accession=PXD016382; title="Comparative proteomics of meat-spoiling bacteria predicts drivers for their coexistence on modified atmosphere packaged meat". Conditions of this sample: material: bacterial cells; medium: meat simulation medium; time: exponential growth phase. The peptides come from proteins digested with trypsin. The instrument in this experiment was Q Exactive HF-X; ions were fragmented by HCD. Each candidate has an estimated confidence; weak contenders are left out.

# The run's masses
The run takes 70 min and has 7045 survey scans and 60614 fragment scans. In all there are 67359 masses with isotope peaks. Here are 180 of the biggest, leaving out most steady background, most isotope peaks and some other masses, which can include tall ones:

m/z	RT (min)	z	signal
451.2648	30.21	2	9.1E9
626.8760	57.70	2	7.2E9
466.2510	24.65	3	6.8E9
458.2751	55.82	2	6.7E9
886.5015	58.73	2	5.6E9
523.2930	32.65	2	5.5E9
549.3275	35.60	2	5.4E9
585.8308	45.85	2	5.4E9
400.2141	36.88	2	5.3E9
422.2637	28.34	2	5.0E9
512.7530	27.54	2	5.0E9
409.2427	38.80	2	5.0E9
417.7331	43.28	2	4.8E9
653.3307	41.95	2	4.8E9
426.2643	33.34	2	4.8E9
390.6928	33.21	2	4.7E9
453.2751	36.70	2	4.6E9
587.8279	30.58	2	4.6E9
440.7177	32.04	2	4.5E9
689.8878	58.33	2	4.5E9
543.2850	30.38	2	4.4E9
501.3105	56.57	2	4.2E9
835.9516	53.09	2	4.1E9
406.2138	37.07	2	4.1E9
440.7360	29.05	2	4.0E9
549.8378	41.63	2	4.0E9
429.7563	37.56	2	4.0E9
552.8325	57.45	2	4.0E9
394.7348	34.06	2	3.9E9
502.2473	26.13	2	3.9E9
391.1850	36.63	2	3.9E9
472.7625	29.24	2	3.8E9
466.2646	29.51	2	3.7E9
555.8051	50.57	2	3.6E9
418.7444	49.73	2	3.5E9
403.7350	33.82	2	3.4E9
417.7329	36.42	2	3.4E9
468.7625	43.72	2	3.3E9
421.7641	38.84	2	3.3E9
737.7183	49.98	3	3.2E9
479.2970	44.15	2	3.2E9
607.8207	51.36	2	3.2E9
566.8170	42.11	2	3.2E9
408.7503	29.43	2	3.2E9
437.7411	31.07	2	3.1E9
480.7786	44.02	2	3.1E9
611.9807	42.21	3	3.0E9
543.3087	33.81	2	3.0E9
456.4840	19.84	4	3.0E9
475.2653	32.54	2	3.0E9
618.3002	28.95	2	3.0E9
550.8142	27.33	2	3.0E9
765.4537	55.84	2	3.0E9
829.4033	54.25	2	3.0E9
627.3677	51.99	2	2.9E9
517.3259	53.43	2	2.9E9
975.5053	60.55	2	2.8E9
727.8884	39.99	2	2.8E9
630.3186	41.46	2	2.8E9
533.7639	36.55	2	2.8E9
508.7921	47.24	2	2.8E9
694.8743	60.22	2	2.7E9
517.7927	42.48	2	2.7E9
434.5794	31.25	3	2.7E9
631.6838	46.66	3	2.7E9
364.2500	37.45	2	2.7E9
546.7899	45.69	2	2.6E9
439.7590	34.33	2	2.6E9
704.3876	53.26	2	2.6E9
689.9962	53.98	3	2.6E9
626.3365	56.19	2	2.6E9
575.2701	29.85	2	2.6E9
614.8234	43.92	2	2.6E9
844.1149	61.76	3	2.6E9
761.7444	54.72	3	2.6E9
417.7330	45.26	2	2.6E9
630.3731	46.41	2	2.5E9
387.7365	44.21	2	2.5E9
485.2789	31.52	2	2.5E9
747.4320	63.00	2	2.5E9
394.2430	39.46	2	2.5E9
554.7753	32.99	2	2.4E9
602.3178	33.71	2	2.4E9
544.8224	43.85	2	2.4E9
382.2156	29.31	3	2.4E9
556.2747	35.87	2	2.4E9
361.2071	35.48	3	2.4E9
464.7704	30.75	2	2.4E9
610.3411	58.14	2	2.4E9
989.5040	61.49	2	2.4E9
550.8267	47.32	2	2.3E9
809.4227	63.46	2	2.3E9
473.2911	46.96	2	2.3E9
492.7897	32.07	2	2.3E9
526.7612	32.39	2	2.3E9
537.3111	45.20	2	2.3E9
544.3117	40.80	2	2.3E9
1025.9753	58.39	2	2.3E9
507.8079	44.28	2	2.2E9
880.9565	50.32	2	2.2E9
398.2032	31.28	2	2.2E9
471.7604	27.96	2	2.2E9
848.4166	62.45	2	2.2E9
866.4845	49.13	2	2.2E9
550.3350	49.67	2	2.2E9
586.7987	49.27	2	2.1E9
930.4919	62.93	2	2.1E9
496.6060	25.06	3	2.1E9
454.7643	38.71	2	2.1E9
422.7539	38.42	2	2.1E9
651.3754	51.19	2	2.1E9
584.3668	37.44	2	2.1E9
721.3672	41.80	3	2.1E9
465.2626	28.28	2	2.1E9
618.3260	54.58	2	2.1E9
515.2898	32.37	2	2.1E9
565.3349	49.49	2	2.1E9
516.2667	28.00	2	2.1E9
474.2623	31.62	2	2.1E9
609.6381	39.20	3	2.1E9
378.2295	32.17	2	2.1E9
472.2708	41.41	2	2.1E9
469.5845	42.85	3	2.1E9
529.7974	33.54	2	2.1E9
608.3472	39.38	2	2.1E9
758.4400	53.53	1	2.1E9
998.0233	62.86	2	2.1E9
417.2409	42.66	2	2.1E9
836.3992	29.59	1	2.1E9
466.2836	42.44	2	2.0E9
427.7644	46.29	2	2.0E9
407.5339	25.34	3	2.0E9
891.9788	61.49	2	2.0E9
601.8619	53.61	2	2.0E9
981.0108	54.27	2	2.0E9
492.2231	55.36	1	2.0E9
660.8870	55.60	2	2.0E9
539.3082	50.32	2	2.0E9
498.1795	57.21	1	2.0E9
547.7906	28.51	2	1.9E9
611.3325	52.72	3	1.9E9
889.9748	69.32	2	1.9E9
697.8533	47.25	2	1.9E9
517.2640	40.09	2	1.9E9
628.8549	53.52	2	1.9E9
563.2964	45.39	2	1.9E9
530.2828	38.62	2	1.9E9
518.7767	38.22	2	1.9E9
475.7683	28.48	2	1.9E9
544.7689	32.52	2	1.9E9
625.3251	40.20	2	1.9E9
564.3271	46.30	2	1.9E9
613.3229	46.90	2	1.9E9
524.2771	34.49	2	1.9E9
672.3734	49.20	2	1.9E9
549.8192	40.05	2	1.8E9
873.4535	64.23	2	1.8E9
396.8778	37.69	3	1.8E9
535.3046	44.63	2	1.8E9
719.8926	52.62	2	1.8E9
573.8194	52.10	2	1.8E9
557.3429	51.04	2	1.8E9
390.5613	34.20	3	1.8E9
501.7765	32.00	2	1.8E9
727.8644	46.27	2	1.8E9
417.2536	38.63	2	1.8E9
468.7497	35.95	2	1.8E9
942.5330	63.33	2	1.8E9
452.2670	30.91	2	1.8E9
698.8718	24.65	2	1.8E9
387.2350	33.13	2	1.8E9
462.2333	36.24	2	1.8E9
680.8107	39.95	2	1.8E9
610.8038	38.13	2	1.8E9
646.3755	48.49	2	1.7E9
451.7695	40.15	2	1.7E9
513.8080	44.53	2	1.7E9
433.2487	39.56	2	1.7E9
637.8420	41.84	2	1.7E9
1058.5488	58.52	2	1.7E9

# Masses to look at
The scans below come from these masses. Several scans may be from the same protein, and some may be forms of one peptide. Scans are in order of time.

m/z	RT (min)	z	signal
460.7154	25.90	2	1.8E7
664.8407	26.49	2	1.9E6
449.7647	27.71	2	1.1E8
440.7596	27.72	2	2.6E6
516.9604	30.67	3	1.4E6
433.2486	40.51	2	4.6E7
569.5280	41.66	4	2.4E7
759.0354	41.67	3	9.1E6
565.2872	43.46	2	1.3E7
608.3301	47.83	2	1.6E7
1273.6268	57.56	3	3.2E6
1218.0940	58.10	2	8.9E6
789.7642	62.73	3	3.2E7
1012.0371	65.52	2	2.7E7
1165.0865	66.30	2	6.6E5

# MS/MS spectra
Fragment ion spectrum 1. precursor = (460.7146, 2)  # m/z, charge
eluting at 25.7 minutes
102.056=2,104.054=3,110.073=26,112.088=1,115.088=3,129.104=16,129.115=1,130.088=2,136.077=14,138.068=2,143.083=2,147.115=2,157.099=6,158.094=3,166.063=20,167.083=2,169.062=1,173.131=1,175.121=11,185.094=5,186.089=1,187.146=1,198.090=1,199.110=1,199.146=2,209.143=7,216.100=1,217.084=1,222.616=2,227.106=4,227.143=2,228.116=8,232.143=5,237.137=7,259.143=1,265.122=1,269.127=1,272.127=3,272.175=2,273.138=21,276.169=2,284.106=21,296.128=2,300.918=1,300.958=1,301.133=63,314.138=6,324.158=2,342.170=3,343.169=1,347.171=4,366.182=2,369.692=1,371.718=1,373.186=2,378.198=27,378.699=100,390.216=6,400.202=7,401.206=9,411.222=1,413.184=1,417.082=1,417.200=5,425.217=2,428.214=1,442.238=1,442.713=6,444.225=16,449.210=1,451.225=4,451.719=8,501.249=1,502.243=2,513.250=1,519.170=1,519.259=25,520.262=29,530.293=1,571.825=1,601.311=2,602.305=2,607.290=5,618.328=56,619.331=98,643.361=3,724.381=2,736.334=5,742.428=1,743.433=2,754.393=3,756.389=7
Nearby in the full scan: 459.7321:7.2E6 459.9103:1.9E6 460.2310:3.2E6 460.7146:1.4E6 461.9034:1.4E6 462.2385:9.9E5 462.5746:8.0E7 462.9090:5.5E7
Ion assignments: 175.121 [y1 +R]; 232.143 [y2 +G]; 347.171 [y3 +N(+0.98)]; 444.225 [y4 +P]; 222.616 [y4++]; 607.290 [y5 +Y]; 736.334 [y6 +E]; 417.200 [y7++ +P]; 185.094 [b2 +SP]; 314.138 [b3 +E]; 158.094 [y1-NH3]; 167.083 [b2-H2O]; 296.128 [b3-H2O]; 157.099 [a2]; 102.056 [E immonium]; 112.088 [R-NH3 immonium]; 129.115 [R immonium]; 136.077 [Y immonium]
Candidate: SPEYPN(+0.98)GR - high, 90%
From: Lon-like protease with PDZ domain (C122C_1934, A0ABM9UZ22)

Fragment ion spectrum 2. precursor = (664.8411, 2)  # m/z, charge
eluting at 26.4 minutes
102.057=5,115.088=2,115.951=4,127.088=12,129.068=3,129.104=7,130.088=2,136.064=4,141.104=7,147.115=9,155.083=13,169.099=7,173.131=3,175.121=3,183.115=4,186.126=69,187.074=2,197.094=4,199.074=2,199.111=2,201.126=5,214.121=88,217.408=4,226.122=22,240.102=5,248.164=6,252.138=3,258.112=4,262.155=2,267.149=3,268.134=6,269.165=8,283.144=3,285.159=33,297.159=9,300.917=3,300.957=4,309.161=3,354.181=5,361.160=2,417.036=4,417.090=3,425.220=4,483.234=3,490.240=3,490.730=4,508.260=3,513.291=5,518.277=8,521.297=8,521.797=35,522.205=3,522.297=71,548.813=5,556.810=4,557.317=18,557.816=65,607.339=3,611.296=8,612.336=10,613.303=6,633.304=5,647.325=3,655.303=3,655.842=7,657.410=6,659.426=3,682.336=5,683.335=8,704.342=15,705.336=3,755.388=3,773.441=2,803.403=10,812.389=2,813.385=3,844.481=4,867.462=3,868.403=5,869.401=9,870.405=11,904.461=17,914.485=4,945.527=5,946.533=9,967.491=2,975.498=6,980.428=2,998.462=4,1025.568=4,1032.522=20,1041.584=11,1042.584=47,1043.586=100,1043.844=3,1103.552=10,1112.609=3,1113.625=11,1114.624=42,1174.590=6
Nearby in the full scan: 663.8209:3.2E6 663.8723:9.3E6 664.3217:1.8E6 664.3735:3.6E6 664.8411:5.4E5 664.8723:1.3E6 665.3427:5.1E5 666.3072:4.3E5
Ion assignments: 175.121 [y1 +R]; 518.277 [y4 +TQN]; 633.304 [y5 +D]; 704.342 [y6 +A]; 904.461 [y8 +TV]; 975.498 [y9 +A]; 1032.522 [y10 +G]; 1103.552 [y11 +A]; 1174.590 [y12 +A]; 155.083 [b2 +GP]; 226.122 [b3 +A]; 297.159 [b4 +A]; 354.181 [b5 +G]; 425.220 [b6 +A]; 508.260 [b7-H2O]; 127.088 [a2]; 269.165 [a4]
Candidate: GPAAGATVADTQNR - very high, 99%
From: Ribonucleoside hydrolase RihC (rihC, A0AB35FYY5)

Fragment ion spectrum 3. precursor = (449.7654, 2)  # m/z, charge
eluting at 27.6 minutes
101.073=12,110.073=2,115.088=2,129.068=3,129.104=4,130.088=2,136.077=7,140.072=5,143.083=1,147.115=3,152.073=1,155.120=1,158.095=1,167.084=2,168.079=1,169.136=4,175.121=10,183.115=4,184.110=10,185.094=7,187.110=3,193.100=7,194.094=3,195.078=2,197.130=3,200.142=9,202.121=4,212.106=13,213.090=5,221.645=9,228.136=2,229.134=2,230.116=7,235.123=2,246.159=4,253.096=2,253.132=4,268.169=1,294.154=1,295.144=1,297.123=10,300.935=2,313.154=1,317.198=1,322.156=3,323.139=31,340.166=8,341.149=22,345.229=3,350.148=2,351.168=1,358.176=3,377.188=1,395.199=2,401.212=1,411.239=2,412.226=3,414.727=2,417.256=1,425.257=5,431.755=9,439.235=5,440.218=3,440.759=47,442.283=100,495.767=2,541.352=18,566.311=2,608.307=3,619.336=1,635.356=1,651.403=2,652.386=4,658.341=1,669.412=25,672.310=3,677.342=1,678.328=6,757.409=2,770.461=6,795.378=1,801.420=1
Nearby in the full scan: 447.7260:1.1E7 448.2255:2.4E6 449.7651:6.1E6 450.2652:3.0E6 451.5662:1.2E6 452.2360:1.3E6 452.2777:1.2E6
Ion assignments: 175.121 [y1 +R]; 246.159 [y2 +A]; 345.229 [y3 +V]; 442.283 [y4 +P]; 221.645 [y4++]; 541.352 [y5 +V]; 669.412 [y6 +Q]; 770.461 [y7 +T]; 230.116 [b2 +QT]; 358.176 [b3 +Q]; 158.095 [y1-NH3]; 229.134 [y2-NH3]; 425.257 [y4-NH3]; 652.386 [y6-NH3]; 212.106 [b2-H2O]; 213.090 [b2-NH3]; 340.166 [b3-H2O]; 341.149 [b3-NH3]; 439.235 [b4-H2O]; 440.218 [b4-NH3]; 635.356 [b6-H2O]; 101.073 [a1]; 202.121 [a2]; 440.759 [p-H2O++]; 169.136 [int VP-CO]; 197.130 [int VP]; 200.142 [int QV-CO]; 228.136 [int QV]; 268.169 [int PVA]
Candidate: QTQVPVAR - very high, 99%
From: Ribonucleoside hydrolase RihC (rihC, A0AB35FYY5)

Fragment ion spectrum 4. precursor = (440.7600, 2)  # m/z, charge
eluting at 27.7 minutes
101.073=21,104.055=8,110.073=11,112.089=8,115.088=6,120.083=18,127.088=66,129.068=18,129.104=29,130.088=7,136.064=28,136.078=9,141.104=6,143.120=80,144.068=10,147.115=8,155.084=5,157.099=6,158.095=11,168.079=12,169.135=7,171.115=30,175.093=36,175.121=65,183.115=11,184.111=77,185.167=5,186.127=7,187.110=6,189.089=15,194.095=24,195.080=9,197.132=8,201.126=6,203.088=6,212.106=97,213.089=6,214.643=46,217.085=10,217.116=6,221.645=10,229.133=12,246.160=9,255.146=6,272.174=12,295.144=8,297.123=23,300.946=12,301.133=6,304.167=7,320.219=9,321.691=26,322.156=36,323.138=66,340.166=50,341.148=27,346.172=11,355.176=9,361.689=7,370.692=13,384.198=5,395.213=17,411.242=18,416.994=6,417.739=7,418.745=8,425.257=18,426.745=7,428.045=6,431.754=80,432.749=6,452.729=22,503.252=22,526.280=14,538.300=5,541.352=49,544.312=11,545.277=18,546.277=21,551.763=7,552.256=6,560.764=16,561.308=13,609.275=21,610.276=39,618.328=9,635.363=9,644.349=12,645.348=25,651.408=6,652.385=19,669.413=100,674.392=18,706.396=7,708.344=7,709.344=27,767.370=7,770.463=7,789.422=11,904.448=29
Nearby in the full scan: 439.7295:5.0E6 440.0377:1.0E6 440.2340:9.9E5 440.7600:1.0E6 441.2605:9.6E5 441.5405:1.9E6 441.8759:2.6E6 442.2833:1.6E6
Compared with scan 3, this peptide measures about 18.01 Da lighter. The peaks in common include that scan's y1, y2, y4++, y5 and y6. Moved by the same mass: that scan's b2 to 212.106, b3 to 340.166.
Ion assignments: 175.121 [y1 +R]; 246.160 [y2 +A]; 221.645 [y4++ +PV]; 541.352 [y5 +V]; 669.413 [y6 +Q]; 212.106 [b2 +QT(-18.01)]; 340.166 [b3 +Q]; 635.363 [b6 +VPV]; 706.396 [b7 +A]; 158.095 [y1-NH3]; 229.133 [y2-NH3]; 425.257 [y4-NH3]; 652.385 [y6-NH3]; 194.095 [b2-H2O]; 195.080 [b2-NH3]; 322.156 [b3-H2O]; 323.138 [b3-NH3]; 618.328 [b6-NH3]; 101.073 [a1]; 184.111 [a2]; 431.754 [p-H2O++]; 143.120 [int VA-CO]; 169.135 [int VP-CO]; 171.115 [int VA]; 197.132 [int VP]; 112.089 [R-NH3 immonium]
Candidate: QT(-18.01)QVPVAR - high, 85%; or anything else - very low, 15%
From: Ribonucleoside hydrolase RihC (rihC, A0AB35FYY5)

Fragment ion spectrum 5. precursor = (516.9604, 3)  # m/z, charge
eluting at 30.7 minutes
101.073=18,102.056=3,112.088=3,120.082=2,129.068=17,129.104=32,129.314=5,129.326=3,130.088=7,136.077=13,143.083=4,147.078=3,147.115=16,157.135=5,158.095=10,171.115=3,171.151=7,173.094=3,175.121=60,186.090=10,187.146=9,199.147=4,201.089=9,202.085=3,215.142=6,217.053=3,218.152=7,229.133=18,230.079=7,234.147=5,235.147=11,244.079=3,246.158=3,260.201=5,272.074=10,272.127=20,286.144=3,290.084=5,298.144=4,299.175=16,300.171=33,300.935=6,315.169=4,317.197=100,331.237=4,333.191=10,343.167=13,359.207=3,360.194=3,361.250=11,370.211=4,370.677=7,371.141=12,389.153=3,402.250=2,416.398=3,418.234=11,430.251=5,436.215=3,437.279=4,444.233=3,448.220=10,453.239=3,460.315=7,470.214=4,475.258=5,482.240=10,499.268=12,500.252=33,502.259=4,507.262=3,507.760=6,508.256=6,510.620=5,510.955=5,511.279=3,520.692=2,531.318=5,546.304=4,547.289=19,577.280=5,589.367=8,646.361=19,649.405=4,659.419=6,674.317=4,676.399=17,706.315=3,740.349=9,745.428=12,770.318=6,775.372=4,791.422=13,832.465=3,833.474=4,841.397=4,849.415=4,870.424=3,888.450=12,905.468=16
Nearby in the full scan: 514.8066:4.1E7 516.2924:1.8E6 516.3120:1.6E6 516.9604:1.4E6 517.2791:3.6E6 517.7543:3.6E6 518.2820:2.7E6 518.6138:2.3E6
Ion assignments: 147.115 [y1 +K]; 234.147 [y2 +S]; 418.234 [y4 +PS]; 531.318 [y5 +L]; 659.419 [y6 +K]; 437.279 [y8++ +TI]; 674.317 [b7]; 775.372 [b8 +T]; 888.450 [b9 +I]; 129.104 [y1-H2O]; 130.088 [y1-NH3]; 436.215 [b9-NH3++]; 510.620 [p-NH3+++]; 101.073 [Q immonium]; 510.955 [p-NH3+++ isotope]
Candidate: KGQTSGDTIKLPSSK picked at isotope +2 - high, 90%
From: Lon-like protease with PDZ domain (C122C_1934, A0ABM9UZ22)

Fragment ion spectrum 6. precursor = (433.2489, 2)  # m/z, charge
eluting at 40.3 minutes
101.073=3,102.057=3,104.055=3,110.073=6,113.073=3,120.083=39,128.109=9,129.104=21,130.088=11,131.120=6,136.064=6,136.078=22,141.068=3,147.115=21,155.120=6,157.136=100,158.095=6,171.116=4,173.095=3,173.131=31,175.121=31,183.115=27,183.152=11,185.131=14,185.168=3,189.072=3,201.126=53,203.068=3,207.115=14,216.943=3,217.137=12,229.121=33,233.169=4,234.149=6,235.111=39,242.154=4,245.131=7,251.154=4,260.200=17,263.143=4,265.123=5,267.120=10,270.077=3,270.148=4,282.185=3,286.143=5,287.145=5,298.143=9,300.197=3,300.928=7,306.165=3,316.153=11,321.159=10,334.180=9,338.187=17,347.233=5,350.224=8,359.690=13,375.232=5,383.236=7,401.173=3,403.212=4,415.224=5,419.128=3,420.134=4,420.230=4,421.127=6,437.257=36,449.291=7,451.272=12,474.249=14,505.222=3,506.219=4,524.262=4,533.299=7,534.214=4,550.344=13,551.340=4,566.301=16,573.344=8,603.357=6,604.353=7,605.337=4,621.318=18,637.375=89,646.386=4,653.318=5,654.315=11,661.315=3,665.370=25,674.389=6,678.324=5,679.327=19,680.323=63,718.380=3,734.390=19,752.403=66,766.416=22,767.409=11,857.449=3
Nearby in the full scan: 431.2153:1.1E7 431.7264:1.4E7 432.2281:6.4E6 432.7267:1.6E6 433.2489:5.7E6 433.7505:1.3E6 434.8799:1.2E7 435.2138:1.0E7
Ion assignments: 175.121 [y1 +R]; 338.187 [y2 +Y]; 437.257 [y3 +V]; 550.344 [y4 +L]; 637.375 [y5 +S]; 752.403 [y6 +D]; 229.121 [b2 +LD]; 316.153 [b3 +S]; 158.095 [y1-NH3]; 321.159 [y2-NH3]; 420.230 [y3-NH3]; 734.390 [y6-H2O]; 298.143 [b3-H2O]; 201.126 [a2]; 282.185 [int SLV-H2O]; 300.197 [int SLV]; 415.224 [int DSLV]; 136.078 [Y immonium]
Candidate: LDSLVYR - high, 90%
From: Small ribosomal subunit protein uS4 (rpsD, A0A9Q3SW47)

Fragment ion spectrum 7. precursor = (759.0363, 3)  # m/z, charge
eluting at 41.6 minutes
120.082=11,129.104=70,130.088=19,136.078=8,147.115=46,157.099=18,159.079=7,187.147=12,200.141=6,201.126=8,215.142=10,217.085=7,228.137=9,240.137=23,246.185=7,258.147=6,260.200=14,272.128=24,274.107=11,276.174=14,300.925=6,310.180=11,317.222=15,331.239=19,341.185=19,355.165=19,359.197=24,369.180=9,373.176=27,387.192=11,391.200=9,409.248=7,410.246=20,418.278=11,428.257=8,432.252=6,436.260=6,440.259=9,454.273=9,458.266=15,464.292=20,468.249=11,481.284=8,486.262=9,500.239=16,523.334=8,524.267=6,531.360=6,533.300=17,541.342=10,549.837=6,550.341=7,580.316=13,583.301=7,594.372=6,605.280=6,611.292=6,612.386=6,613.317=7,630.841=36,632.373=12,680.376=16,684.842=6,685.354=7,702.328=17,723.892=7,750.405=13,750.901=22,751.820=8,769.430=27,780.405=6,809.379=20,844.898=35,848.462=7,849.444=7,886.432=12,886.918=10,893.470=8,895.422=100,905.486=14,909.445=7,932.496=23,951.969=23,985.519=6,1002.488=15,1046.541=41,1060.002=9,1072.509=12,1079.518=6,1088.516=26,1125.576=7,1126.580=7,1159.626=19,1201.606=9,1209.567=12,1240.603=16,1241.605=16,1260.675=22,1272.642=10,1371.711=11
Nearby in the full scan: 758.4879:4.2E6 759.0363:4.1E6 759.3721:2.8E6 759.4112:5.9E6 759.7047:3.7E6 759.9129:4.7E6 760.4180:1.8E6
Ion assignments: 147.115 [y1 +K]; 260.200 [y2 +I]; 464.292 [y4 +GF]; 780.405 [y7 +NSD]; 909.445 [y8 +E]; 1072.509 [y9 +Y]; 1209.567 [y10 +H]; 702.328 [y12++ +GH]; 809.379 [y14++ +VD]; 844.898 [y15++ +A]; 895.422 [y16++ +T]; 951.969 [y17++ +I]; 1002.488 [y18++ +T]; 1060.002 [y19++ +D]; 1088.516 [y20++ +G]; 157.099 [b2 +VG]; 272.128 [b3 +D]; 373.176 [b4 +T]; 486.262 [b5 +I]; 130.088 [y1-NH3]; 1079.518 [y20-H2O++]; 355.165 [b4-H2O]; 468.249 [b5-H2O]; 129.104 [a2]; 458.266 [a5]; 274.107 [int GDT]; 387.192 [int GDTI]; 120.082 [F immonium]; 136.078 [Y immonium]
Candidate: VGDTITAVDGHHYENSDGFIK - very high, 99%
From: Lon-like protease with PDZ domain (C122C_1934, A0ABM9UZ22)
Further peaks fit a co-eluting peptide: ASVTLNYHVTDAVK, 2+, precursor 759.41. Ions: 159.079 [b2]; 246.185 [y2]; 258.147 [b3]; 317.222 [y3]; 359.197 [b4]; 432.252 [y4]; 533.300 [y5]; 632.373 [y6]; 769.430 [y7]; 932.496 [y8]; 985.519 [b9]; 1046.541 [y9]; 1159.626 [y10]; 1201.606 [b11]; 1260.675 [y11]; 1272.642 [b12]; 1371.711 [b13]

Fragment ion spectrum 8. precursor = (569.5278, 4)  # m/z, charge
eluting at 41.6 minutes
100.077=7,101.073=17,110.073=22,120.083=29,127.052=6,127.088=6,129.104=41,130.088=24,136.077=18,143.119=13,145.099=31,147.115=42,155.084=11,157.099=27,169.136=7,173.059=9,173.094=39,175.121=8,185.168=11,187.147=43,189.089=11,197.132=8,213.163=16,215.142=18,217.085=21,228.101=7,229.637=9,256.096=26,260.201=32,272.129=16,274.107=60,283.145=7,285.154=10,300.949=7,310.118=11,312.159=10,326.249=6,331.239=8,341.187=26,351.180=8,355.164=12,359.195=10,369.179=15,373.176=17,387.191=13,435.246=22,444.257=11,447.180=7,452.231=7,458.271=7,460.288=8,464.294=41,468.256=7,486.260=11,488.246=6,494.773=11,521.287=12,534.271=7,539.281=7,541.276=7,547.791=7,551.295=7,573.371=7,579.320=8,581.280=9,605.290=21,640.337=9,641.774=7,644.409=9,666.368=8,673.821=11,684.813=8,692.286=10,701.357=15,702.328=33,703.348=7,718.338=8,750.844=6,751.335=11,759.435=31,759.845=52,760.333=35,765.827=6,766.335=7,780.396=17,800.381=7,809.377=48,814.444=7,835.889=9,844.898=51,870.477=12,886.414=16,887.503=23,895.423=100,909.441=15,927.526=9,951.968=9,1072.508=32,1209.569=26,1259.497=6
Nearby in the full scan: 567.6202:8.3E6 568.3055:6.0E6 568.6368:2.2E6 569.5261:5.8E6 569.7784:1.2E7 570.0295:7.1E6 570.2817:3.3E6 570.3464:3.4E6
The same neutral mass as scan 7, in a different charge state and at about the same time. Recurring here: scan 7's y8, y9, y10, y12++, y14++, y15++, y16++ and y17++.
Ion assignments: 147.115 [y1 +K]; 260.201 [y2 +I]; 464.294 [y4 +GF]; 579.320 [y5 +D]; 780.396 [y7 +NS]; 909.441 [y8 +E]; 1072.508 [y9 +Y]; 1209.569 [y10 +H]; 605.290 [y10++]; 673.821 [y11++ +H]; 702.328 [y12++ +G]; 759.845 [y13++ +D]; 809.377 [y14++ +V]; 844.898 [y15++ +A]; 895.423 [y16++ +T]; 951.968 [y17++ +I]; 157.099 [b2 +VG]; 272.129 [b3 +D]; 373.176 [b4 +T]; 486.260 [b5 +I]; 130.088 [y1-NH3]; 750.844 [y13-H2O++]; 751.335 [y13-NH3++]; 800.381 [y14-H2O++]; 835.889 [y15-H2O++]; 886.414 [y16-H2O++]; 355.164 [b4-H2O]; 468.256 [b5-H2O]; 640.337 [b7-H2O]; 129.104 [a2]; 145.099 [int TA-CO]; 155.084 [int TA-H2O]; 173.059 [int GD]; 173.094 [int TA]; 187.147 [int TI-CO]; 189.089 [int DT-CO]; 197.132 [int TI-H2O]; 215.142 [int TI]; 217.085 [int DT]; 256.096 [int GDT-H2O]; 274.107 [int GDT]; 310.118 [int DGH]; 387.191 [int GDTI]; 447.180 [int DGHH]; 110.073 [H immonium]; 120.083 [F immonium]; 136.077 [Y immonium]
Candidate: VGDTITAVDGHHYENSDGFIK - very high, 99%
From: Lon-like protease with PDZ domain (C122C_1934, A0ABM9UZ22)
Further peaks fit a co-eluting peptide: LVLIHQNFR, 2+, precursor 570.35. Ions: 175.121 [y1]; 213.163 [b2]; 326.249 [b3]; 701.357 [y5]; 814.444 [y6]; 927.526 [y7]

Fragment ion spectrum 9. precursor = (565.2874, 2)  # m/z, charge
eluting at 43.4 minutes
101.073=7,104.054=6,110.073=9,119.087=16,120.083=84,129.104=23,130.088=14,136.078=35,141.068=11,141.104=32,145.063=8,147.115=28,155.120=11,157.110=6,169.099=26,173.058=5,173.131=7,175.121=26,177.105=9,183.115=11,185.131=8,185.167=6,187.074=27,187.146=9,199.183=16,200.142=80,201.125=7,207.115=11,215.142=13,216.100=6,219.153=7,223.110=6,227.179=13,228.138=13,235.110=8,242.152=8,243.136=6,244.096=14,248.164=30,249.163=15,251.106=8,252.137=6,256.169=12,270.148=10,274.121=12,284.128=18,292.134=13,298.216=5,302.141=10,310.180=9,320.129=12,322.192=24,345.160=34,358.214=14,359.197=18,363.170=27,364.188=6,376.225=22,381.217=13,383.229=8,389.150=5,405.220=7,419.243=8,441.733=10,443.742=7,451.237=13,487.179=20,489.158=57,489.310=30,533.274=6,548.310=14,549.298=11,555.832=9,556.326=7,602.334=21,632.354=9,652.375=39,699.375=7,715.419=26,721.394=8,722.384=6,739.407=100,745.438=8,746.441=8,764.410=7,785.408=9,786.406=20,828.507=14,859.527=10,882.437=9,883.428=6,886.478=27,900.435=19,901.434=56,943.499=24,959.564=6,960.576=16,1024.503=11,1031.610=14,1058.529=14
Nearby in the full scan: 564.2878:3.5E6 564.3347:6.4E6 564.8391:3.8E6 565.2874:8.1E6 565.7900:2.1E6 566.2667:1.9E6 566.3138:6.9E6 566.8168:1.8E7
Ion assignments: 147.115 [y1 +K]; 248.164 [y2 +T]; 376.225 [y3 +Q]; 489.310 [y4 +L]; 652.375 [y5 +Y]; 739.407 [y6 +S]; 886.478 [y7 +F]; 443.742 [y7++]; 943.499 [y8 +G]; 1058.529 [y9 +N(+0.98)]; 187.074 [b2 +AN(+0.98)]; 244.096 [b3 +G]; 129.104 [y1-H2O]; 130.088 [y1-NH3]; 358.214 [y3-H2O]; 359.197 [y3-NH3]; 721.394 [y6-H2O]; 722.384 [y6-NH3]; 216.100 [a3]; 274.121 [int GFS-H2O]; 292.134 [int GFS]; 320.129 [int N(+0.98)GF]; 364.188 [int SYL]; 405.220 [int YLQ]; 101.073 [Q immonium]; 120.083 [F immonium]; 136.078 [Y immonium]
Candidate: AN(+0.98)GFSYLQTK - very high, 99%
From: Lon-like protease with PDZ domain (C122C_1934, A0ABM9UZ22)

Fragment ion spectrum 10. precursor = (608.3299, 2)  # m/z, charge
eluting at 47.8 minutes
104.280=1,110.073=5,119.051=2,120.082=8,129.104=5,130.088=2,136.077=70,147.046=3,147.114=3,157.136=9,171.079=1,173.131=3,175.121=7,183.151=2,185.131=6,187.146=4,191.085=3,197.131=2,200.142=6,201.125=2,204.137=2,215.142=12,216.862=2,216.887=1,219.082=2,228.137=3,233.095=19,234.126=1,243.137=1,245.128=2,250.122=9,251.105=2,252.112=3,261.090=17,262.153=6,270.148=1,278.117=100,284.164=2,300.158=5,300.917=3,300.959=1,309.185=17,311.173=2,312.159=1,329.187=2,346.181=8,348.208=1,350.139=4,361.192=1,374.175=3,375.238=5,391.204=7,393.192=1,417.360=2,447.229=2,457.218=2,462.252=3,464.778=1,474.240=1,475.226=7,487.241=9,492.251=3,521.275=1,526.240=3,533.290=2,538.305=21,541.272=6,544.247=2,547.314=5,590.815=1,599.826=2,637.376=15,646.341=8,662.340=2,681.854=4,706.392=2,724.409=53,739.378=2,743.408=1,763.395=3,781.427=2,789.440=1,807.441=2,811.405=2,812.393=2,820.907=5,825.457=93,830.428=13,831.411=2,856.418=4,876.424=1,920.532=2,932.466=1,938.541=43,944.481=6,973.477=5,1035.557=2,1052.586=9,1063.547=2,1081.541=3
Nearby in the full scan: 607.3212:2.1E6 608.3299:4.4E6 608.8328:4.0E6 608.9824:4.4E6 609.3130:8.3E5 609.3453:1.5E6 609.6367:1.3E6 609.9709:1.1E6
Ion assignments: 175.121 [y1 +R]; 262.153 [y2 +S]; 375.238 [y3 +L]; 538.305 [y4 +Y]; 637.376 [y5 +V]; 724.409 [y6 +S]; 825.457 [y7 +T]; 938.541 [y8 +I]; 1052.586 [y9 +N]; 278.117 [b2 +YN]; 391.204 [b3 +I]; 492.251 [b4 +T]; 245.128 [y2-NH3]; 521.275 [y4-NH3]; 706.392 [y6-H2O]; 807.441 [y7-H2O]; 920.532 [y8-H2O]; 1035.557 [y9-NH3]; 261.090 [b2-NH3]; 374.175 [b3-NH3]; 474.240 [b4-H2O]; 475.226 [b4-NH3]; 250.122 [a2]; 173.131 [int LS-CO]; 187.146 [int IT-CO]; 197.131 [int IT-H2O]; 200.142 [int NI-CO]; 201.125 [int LS]; 215.142 [int IT]; 228.137 [int NI]; 311.173 [int NIT-H2O]; 329.187 [int NIT]; 136.077 [Y immonium]
Candidate: YNITSVYLSR - very high, 99%
From: Lon-like protease with PDZ domain (C122C_1934, A0ABM9UZ22)

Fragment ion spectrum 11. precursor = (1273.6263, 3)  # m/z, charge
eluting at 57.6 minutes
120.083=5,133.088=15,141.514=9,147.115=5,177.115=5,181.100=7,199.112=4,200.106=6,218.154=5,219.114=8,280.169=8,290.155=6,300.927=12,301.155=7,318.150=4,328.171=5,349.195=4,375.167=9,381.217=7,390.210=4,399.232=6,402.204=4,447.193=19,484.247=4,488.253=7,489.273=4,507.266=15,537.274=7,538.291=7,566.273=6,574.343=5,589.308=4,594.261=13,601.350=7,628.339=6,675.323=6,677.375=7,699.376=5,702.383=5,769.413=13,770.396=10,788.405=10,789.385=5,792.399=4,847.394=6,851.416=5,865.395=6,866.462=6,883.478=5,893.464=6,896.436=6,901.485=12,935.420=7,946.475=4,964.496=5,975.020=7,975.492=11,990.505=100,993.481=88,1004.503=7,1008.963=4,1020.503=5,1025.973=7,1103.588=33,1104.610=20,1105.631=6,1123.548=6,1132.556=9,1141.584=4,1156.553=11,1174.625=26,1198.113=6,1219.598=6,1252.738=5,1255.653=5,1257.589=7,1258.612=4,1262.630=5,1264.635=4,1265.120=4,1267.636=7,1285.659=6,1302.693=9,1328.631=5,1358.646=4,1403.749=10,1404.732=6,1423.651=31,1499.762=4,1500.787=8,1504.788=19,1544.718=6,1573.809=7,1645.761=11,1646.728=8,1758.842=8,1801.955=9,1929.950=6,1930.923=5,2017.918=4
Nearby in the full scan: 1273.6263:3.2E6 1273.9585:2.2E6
Ion assignments: 147.115 [y1 +K]; 218.154 [y2 +A]; 349.195 [y3 +M]; 507.266 [y5 +SA]; 677.375 [y7 +AV]; 792.399 [y8 +D]; 990.505 [y10 +PT]; 1103.588 [y11 +L]; 1174.625 [y12 +A]; 1302.693 [y13 +Q]; 1403.749 [y14 +T]; 1504.788 [y15 +T]; 1801.955 [y18 +PTV]; 901.485 [y18++]; 975.020 [y19++ +F]; 1198.113 [y23++]; 219.114 [b2 +AF]; 1004.503 [b9]; 1132.556 [b11 +GA]; 1219.598 [b12 +S]; 1423.651 [b14 +GM(+15.99)]; 935.420 [b18++]; 1008.963 [b19++ +F]; 589.308 [y6-NH3]; 1285.659 [y13-NH3]; 1262.630 [y24-H2O++]; 301.155 [int TQA]; 318.150 [int PGY]; 399.232 [int PTVT]; 402.204 [int TTQA]; 447.193 [int PGYE]; 484.247 [int PTDAV]; 594.261 [int PGYEF]; 628.339 [int PTVTTQ]; 120.083 [F immonium]
Candidate: AFVDASYIHGASGM(+15.99)PGYEFPTVTTQALPTDAVSAMAK picked at isotope +1 - high, 90%

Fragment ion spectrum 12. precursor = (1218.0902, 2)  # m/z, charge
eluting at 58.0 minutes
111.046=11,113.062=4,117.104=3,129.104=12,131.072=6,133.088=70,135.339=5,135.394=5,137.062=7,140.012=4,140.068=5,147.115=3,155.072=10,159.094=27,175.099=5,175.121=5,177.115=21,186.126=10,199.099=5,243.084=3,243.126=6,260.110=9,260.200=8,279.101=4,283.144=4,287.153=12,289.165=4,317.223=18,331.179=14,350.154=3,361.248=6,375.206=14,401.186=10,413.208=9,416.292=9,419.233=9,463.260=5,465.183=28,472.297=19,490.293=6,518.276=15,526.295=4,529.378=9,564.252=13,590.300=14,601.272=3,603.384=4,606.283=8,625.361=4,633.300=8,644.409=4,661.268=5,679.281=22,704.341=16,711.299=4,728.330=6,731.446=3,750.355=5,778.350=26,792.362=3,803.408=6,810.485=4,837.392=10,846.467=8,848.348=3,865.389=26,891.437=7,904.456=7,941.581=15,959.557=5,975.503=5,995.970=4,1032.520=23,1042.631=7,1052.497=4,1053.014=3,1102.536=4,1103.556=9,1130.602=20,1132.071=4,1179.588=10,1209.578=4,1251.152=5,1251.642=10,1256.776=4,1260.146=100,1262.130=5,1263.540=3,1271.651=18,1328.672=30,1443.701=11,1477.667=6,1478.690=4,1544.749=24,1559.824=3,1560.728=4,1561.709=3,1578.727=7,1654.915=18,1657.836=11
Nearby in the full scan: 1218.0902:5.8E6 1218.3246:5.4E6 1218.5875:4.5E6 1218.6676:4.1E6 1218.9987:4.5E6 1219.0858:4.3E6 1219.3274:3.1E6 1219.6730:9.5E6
Against scan 2, the neutral mass is about 1106.50 Da heavier. The peaks in common include scan 2's y1, y4, y5, y6, y8, y9, y10 and y11.
Ion assignments: 175.121 [y1 +R]; 289.165 [y2 +N]; 518.276 [y4 +TQ]; 633.300 [y5 +D]; 704.341 [y6 +A]; 803.408 [y7 +V]; 904.456 [y8 +T]; 975.503 [y9 +A]; 1032.520 [y10 +G]; 1103.556 [y11 +A]; 1271.651 [y13 +PA]; 1328.672 [y14 +G]; 1443.701 [y15 +D]; 1544.749 [y16 +T]; 1657.836 [y17 +I]; 279.101 [b2 +DY]; 465.183 [b3 +W]; 564.252 [b4 +V]; 679.281 [b5 +D]; 778.350 [b6 +V]; 891.437 [b7 +I]; 661.268 [b5-H2O]; 750.355 [a6]; 1209.578 [p-NH3++]; 401.186 [int WVD]; 159.094 [W immonium]
Candidate: DYWVDVITDGPAAGATVADTQNR - very high, 99%
From: Ribonucleoside hydrolase RihC (rihC, A0AB35FYY5)

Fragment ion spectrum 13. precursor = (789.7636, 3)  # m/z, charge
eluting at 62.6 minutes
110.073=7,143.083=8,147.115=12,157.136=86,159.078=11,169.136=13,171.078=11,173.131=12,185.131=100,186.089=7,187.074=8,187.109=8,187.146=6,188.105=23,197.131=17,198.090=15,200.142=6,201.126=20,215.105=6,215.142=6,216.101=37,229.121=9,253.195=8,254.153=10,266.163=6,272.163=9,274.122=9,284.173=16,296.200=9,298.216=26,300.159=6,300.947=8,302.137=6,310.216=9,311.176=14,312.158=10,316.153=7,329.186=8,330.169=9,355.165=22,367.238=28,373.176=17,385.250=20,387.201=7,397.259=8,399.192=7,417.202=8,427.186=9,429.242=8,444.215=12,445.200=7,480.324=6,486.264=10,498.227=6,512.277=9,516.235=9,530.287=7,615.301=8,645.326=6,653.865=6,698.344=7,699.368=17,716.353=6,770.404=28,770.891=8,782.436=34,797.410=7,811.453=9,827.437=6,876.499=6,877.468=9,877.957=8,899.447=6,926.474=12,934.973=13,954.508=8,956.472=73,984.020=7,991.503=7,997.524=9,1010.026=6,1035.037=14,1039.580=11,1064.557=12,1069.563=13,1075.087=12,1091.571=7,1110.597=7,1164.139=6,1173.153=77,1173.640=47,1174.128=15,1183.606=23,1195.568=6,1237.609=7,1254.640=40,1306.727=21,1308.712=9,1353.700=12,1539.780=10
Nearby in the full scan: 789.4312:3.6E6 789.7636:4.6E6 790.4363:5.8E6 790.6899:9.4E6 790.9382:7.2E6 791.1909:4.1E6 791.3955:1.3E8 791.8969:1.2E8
Ion assignments: 147.115 [y1 +K]; 284.173 [y2 +H]; 397.259 [y3 +L]; 699.368 [y6 +GNM]; 770.404 [y7 +A]; 899.447 [y8 +E]; 956.472 [y9 +G]; 1069.563 [y10 +I]; 1183.606 [y11 +N]; 1254.640 [y12 +A]; 1353.700 [y13 +V]; 1539.780 [y15 +DA]; 877.468 [y17++ +TI]; 934.973 [y18++ +D]; 991.503 [y19++ +L]; 1035.037 [y20++ +S]; 1091.571 [y21++ +L]; 185.131 [b2 +AL]; 298.216 [b3 +L]; 385.250 [b4 +S]; 1110.597 [b22++]; 266.163 [y2-H2O]; 1237.609 [y12-NH3]; 926.474 [y18-NH3++]; 367.238 [b4-H2O]; 480.324 [b5-H2O]; 157.136 [a2]; 300.159 [int IDA]; 312.158 [int LDT-H2O]; 316.153 [int SLD]; 330.169 [int LDT]; 417.202 [int SLDT]; 429.242 [int LSLD]; 445.200 [int DTID]; 110.073 [H immonium]
Candidate: ALLSLDTIDAVANIGEAGNMLHK picked at isotope +1 - very high, 99%
From: Ribonucleoside hydrolase RihC (rihC, A0AB35FYY5)

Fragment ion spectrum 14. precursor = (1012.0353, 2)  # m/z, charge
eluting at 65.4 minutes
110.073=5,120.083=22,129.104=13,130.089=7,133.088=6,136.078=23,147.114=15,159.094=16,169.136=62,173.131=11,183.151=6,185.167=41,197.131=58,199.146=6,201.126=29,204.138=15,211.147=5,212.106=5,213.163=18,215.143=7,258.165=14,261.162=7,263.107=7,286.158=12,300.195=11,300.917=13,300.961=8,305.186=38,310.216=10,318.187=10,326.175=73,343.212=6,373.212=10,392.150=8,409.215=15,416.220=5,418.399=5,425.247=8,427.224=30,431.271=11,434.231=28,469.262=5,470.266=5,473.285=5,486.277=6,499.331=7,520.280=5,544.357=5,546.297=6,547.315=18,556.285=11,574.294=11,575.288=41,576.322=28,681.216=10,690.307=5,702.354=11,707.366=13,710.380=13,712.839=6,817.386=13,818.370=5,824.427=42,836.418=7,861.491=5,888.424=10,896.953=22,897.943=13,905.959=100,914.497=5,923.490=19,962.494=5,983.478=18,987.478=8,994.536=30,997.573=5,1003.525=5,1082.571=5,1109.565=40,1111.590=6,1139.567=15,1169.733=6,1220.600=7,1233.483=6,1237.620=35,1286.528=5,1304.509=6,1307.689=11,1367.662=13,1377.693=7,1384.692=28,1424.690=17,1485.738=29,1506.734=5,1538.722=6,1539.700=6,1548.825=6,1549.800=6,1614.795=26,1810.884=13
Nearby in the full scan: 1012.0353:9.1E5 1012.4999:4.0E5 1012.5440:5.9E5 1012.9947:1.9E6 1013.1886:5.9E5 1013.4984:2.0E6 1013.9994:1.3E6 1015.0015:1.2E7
Ion assignments: 147.114 [y1 +K]; 204.138 [y2 +G]; 305.186 [y3 +T]; 434.231 [y4 +E]; 547.315 [y5 +L]; 710.380 [y6 +Y]; 824.427 [y7 +N]; 923.490 [y8 +V]; 994.536 [y9 +A]; 1109.565 [y10 +D]; 1237.620 [y11 +Q]; 1384.692 [y12 +F]; 1485.738 [y13 +T]; 1614.795 [y14 +E]; 1810.884 [y16 +PV]; 905.959 [y16++]; 962.494 [y17++ +I]; 213.163 [b2 +VI]; 310.216 [b3 +P]; 914.497 [b8]; 129.104 [y1-H2O]; 130.089 [y1-NH3]; 416.220 [y4-H2O]; 1220.600 [y11-NH3]; 1367.662 [y12-NH3]; 896.953 [y16-H2O++]; 1082.571 [b10-H2O]; 185.167 [a2]; 1003.525 [p-NH3++]; 169.136 [int PV-CO]; 183.151 [int IP-CO]; 197.131 [int PV]; 211.147 [int IP]; 326.175 [int PVE]; 427.224 [int PVET]; 574.294 [int PVETF]; 702.354 [int PVETFQ]; 120.083 [F immonium]; 136.078 [Y immonium]
Candidate: VIPVETFQDAVNYLETGK - very high, 99%
From: Lon-like protease with PDZ domain (C122C_1934, A0ABM9UZ22)

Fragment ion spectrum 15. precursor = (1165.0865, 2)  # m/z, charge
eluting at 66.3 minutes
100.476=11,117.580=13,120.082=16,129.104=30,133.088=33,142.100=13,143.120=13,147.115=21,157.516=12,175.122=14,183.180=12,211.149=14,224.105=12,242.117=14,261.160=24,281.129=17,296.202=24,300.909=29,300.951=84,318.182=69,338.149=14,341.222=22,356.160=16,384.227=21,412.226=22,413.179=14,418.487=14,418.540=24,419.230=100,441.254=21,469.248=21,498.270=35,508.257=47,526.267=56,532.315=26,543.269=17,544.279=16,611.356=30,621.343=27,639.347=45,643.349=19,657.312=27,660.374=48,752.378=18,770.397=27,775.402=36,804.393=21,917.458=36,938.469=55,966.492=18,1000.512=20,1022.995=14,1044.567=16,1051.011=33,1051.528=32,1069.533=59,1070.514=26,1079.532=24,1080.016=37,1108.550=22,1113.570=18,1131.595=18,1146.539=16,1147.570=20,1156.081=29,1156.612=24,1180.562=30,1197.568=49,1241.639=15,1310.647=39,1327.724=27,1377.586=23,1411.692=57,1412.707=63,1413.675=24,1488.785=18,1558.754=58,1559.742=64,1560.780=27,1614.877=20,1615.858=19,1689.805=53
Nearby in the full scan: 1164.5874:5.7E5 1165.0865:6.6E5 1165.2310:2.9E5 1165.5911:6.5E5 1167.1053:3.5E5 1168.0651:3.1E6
Ion assignments: 147.115 [y1 +K]; 261.160 [y2 +N]; 318.182 [y3 +G]; 419.230 [y4 +T]; 532.315 [y5 +L]; 660.374 [y6 +Q]; 775.402 [y7 +D]; 938.469 [y8 +Y]; 1197.568 [y10 +QM]; 1310.647 [y11 +L]; 1411.692 [y12 +T]; 1558.754 [y13 +F]; 1689.805 [y14 +M]; 1051.011 [y19++]; 1079.532 [y20++ +G]; 412.226 [b5]; 469.248 [b6 +G]; 526.267 [b7 +G]; 639.347 [b8 +L]; 770.397 [b9 +M]; 917.458 [b10 +F]; 1131.595 [b12 +TL]; 129.104 [y1-H2O]; 643.349 [y6-NH3]; 1180.562 [y10-NH3]; 1070.514 [y20-H2O++]; 508.257 [b7-H2O]; 621.343 [b8-H2O]; 752.378 [b9-H2O]; 1000.512 [b11-H2O]; 1113.570 [b12-H2O]; 1241.639 [b13-H2O]; 143.120 [a2]; 384.227 [a5]; 498.270 [a7]; 611.356 [a8]; 1156.081 [p-NH3++]; 224.105 [int GPS-H2O]; 242.117 [int GPS]; 543.269 [int PSGGLM]; 120.082 [F immonium]; 1412.707 [y12 isotope]
Candidate: IGGPSGGLMFTLQMYDQLTGNK picked at isotope +1 - very high, 99%
From: Lon-like protease with PDZ domain (C122C_1934, A0ABM9UZ22)

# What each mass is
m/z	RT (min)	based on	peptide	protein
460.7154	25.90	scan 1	SPEYPN(+0.98)GR	Lon-like protease with PDZ domain (A0ABM9UZ22)
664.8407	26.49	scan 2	GPAAGATVADTQNR	rihC
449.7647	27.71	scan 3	QTQVPVAR	rihC
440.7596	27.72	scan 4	QT(-18.01)QVPVAR	rihC
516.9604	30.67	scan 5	KGQTSGDTIKLPSSK picked at isotope +2	Lon-like protease with PDZ domain (A0ABM9UZ22)
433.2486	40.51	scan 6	LDSLVYR	rpsD
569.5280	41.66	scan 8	VGDTITAVDGHHYENSDGFIK	Lon-like protease with PDZ domain (A0ABM9UZ22)
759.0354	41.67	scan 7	VGDTITAVDGHHYENSDGFIK	Lon-like protease with PDZ domain (A0ABM9UZ22)
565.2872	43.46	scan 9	AN(+0.98)GFSYLQTK	Lon-like protease with PDZ domain (A0ABM9UZ22)
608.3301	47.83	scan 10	YNITSVYLSR	Lon-like protease with PDZ domain (A0ABM9UZ22)
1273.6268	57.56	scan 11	AFVDASYIHGASGM(+15.99)PGYEFPTVTTQALPTDAVSAMAK picked at isotope +1	-
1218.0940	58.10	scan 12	DYWVDVITDGPAAGATVADTQNR	rihC
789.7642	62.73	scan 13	ALLSLDTIDAVANIGEAGNMLHK picked at isotope +1	rihC
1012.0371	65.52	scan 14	VIPVETFQDAVNYLETGK	Lon-like protease with PDZ domain (A0ABM9UZ22)
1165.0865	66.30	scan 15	IGGPSGGLMFTLQMYDQLTGNK picked at isotope +1	Lon-like protease with PDZ domain (A0ABM9UZ22)

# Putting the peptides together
- Scans 1, 5, 7, 8, 9, 10, 14 and 15: 7 peptides of Lon-like protease with PDZ domain (C122C_1934, A0ABM9UZ22). These scans cover residues 57-76, 149-169, 190-212, 238-259 and 337-354 of its 363 residues.
- Scans 2, 3, 4, 12 and 13: 4 peptides of Ribonucleoside hydrolase RihC (rihC, A0AB35FYY5). These scans cover residues 57-64, 194-216 and 250-272 of its 310 residues.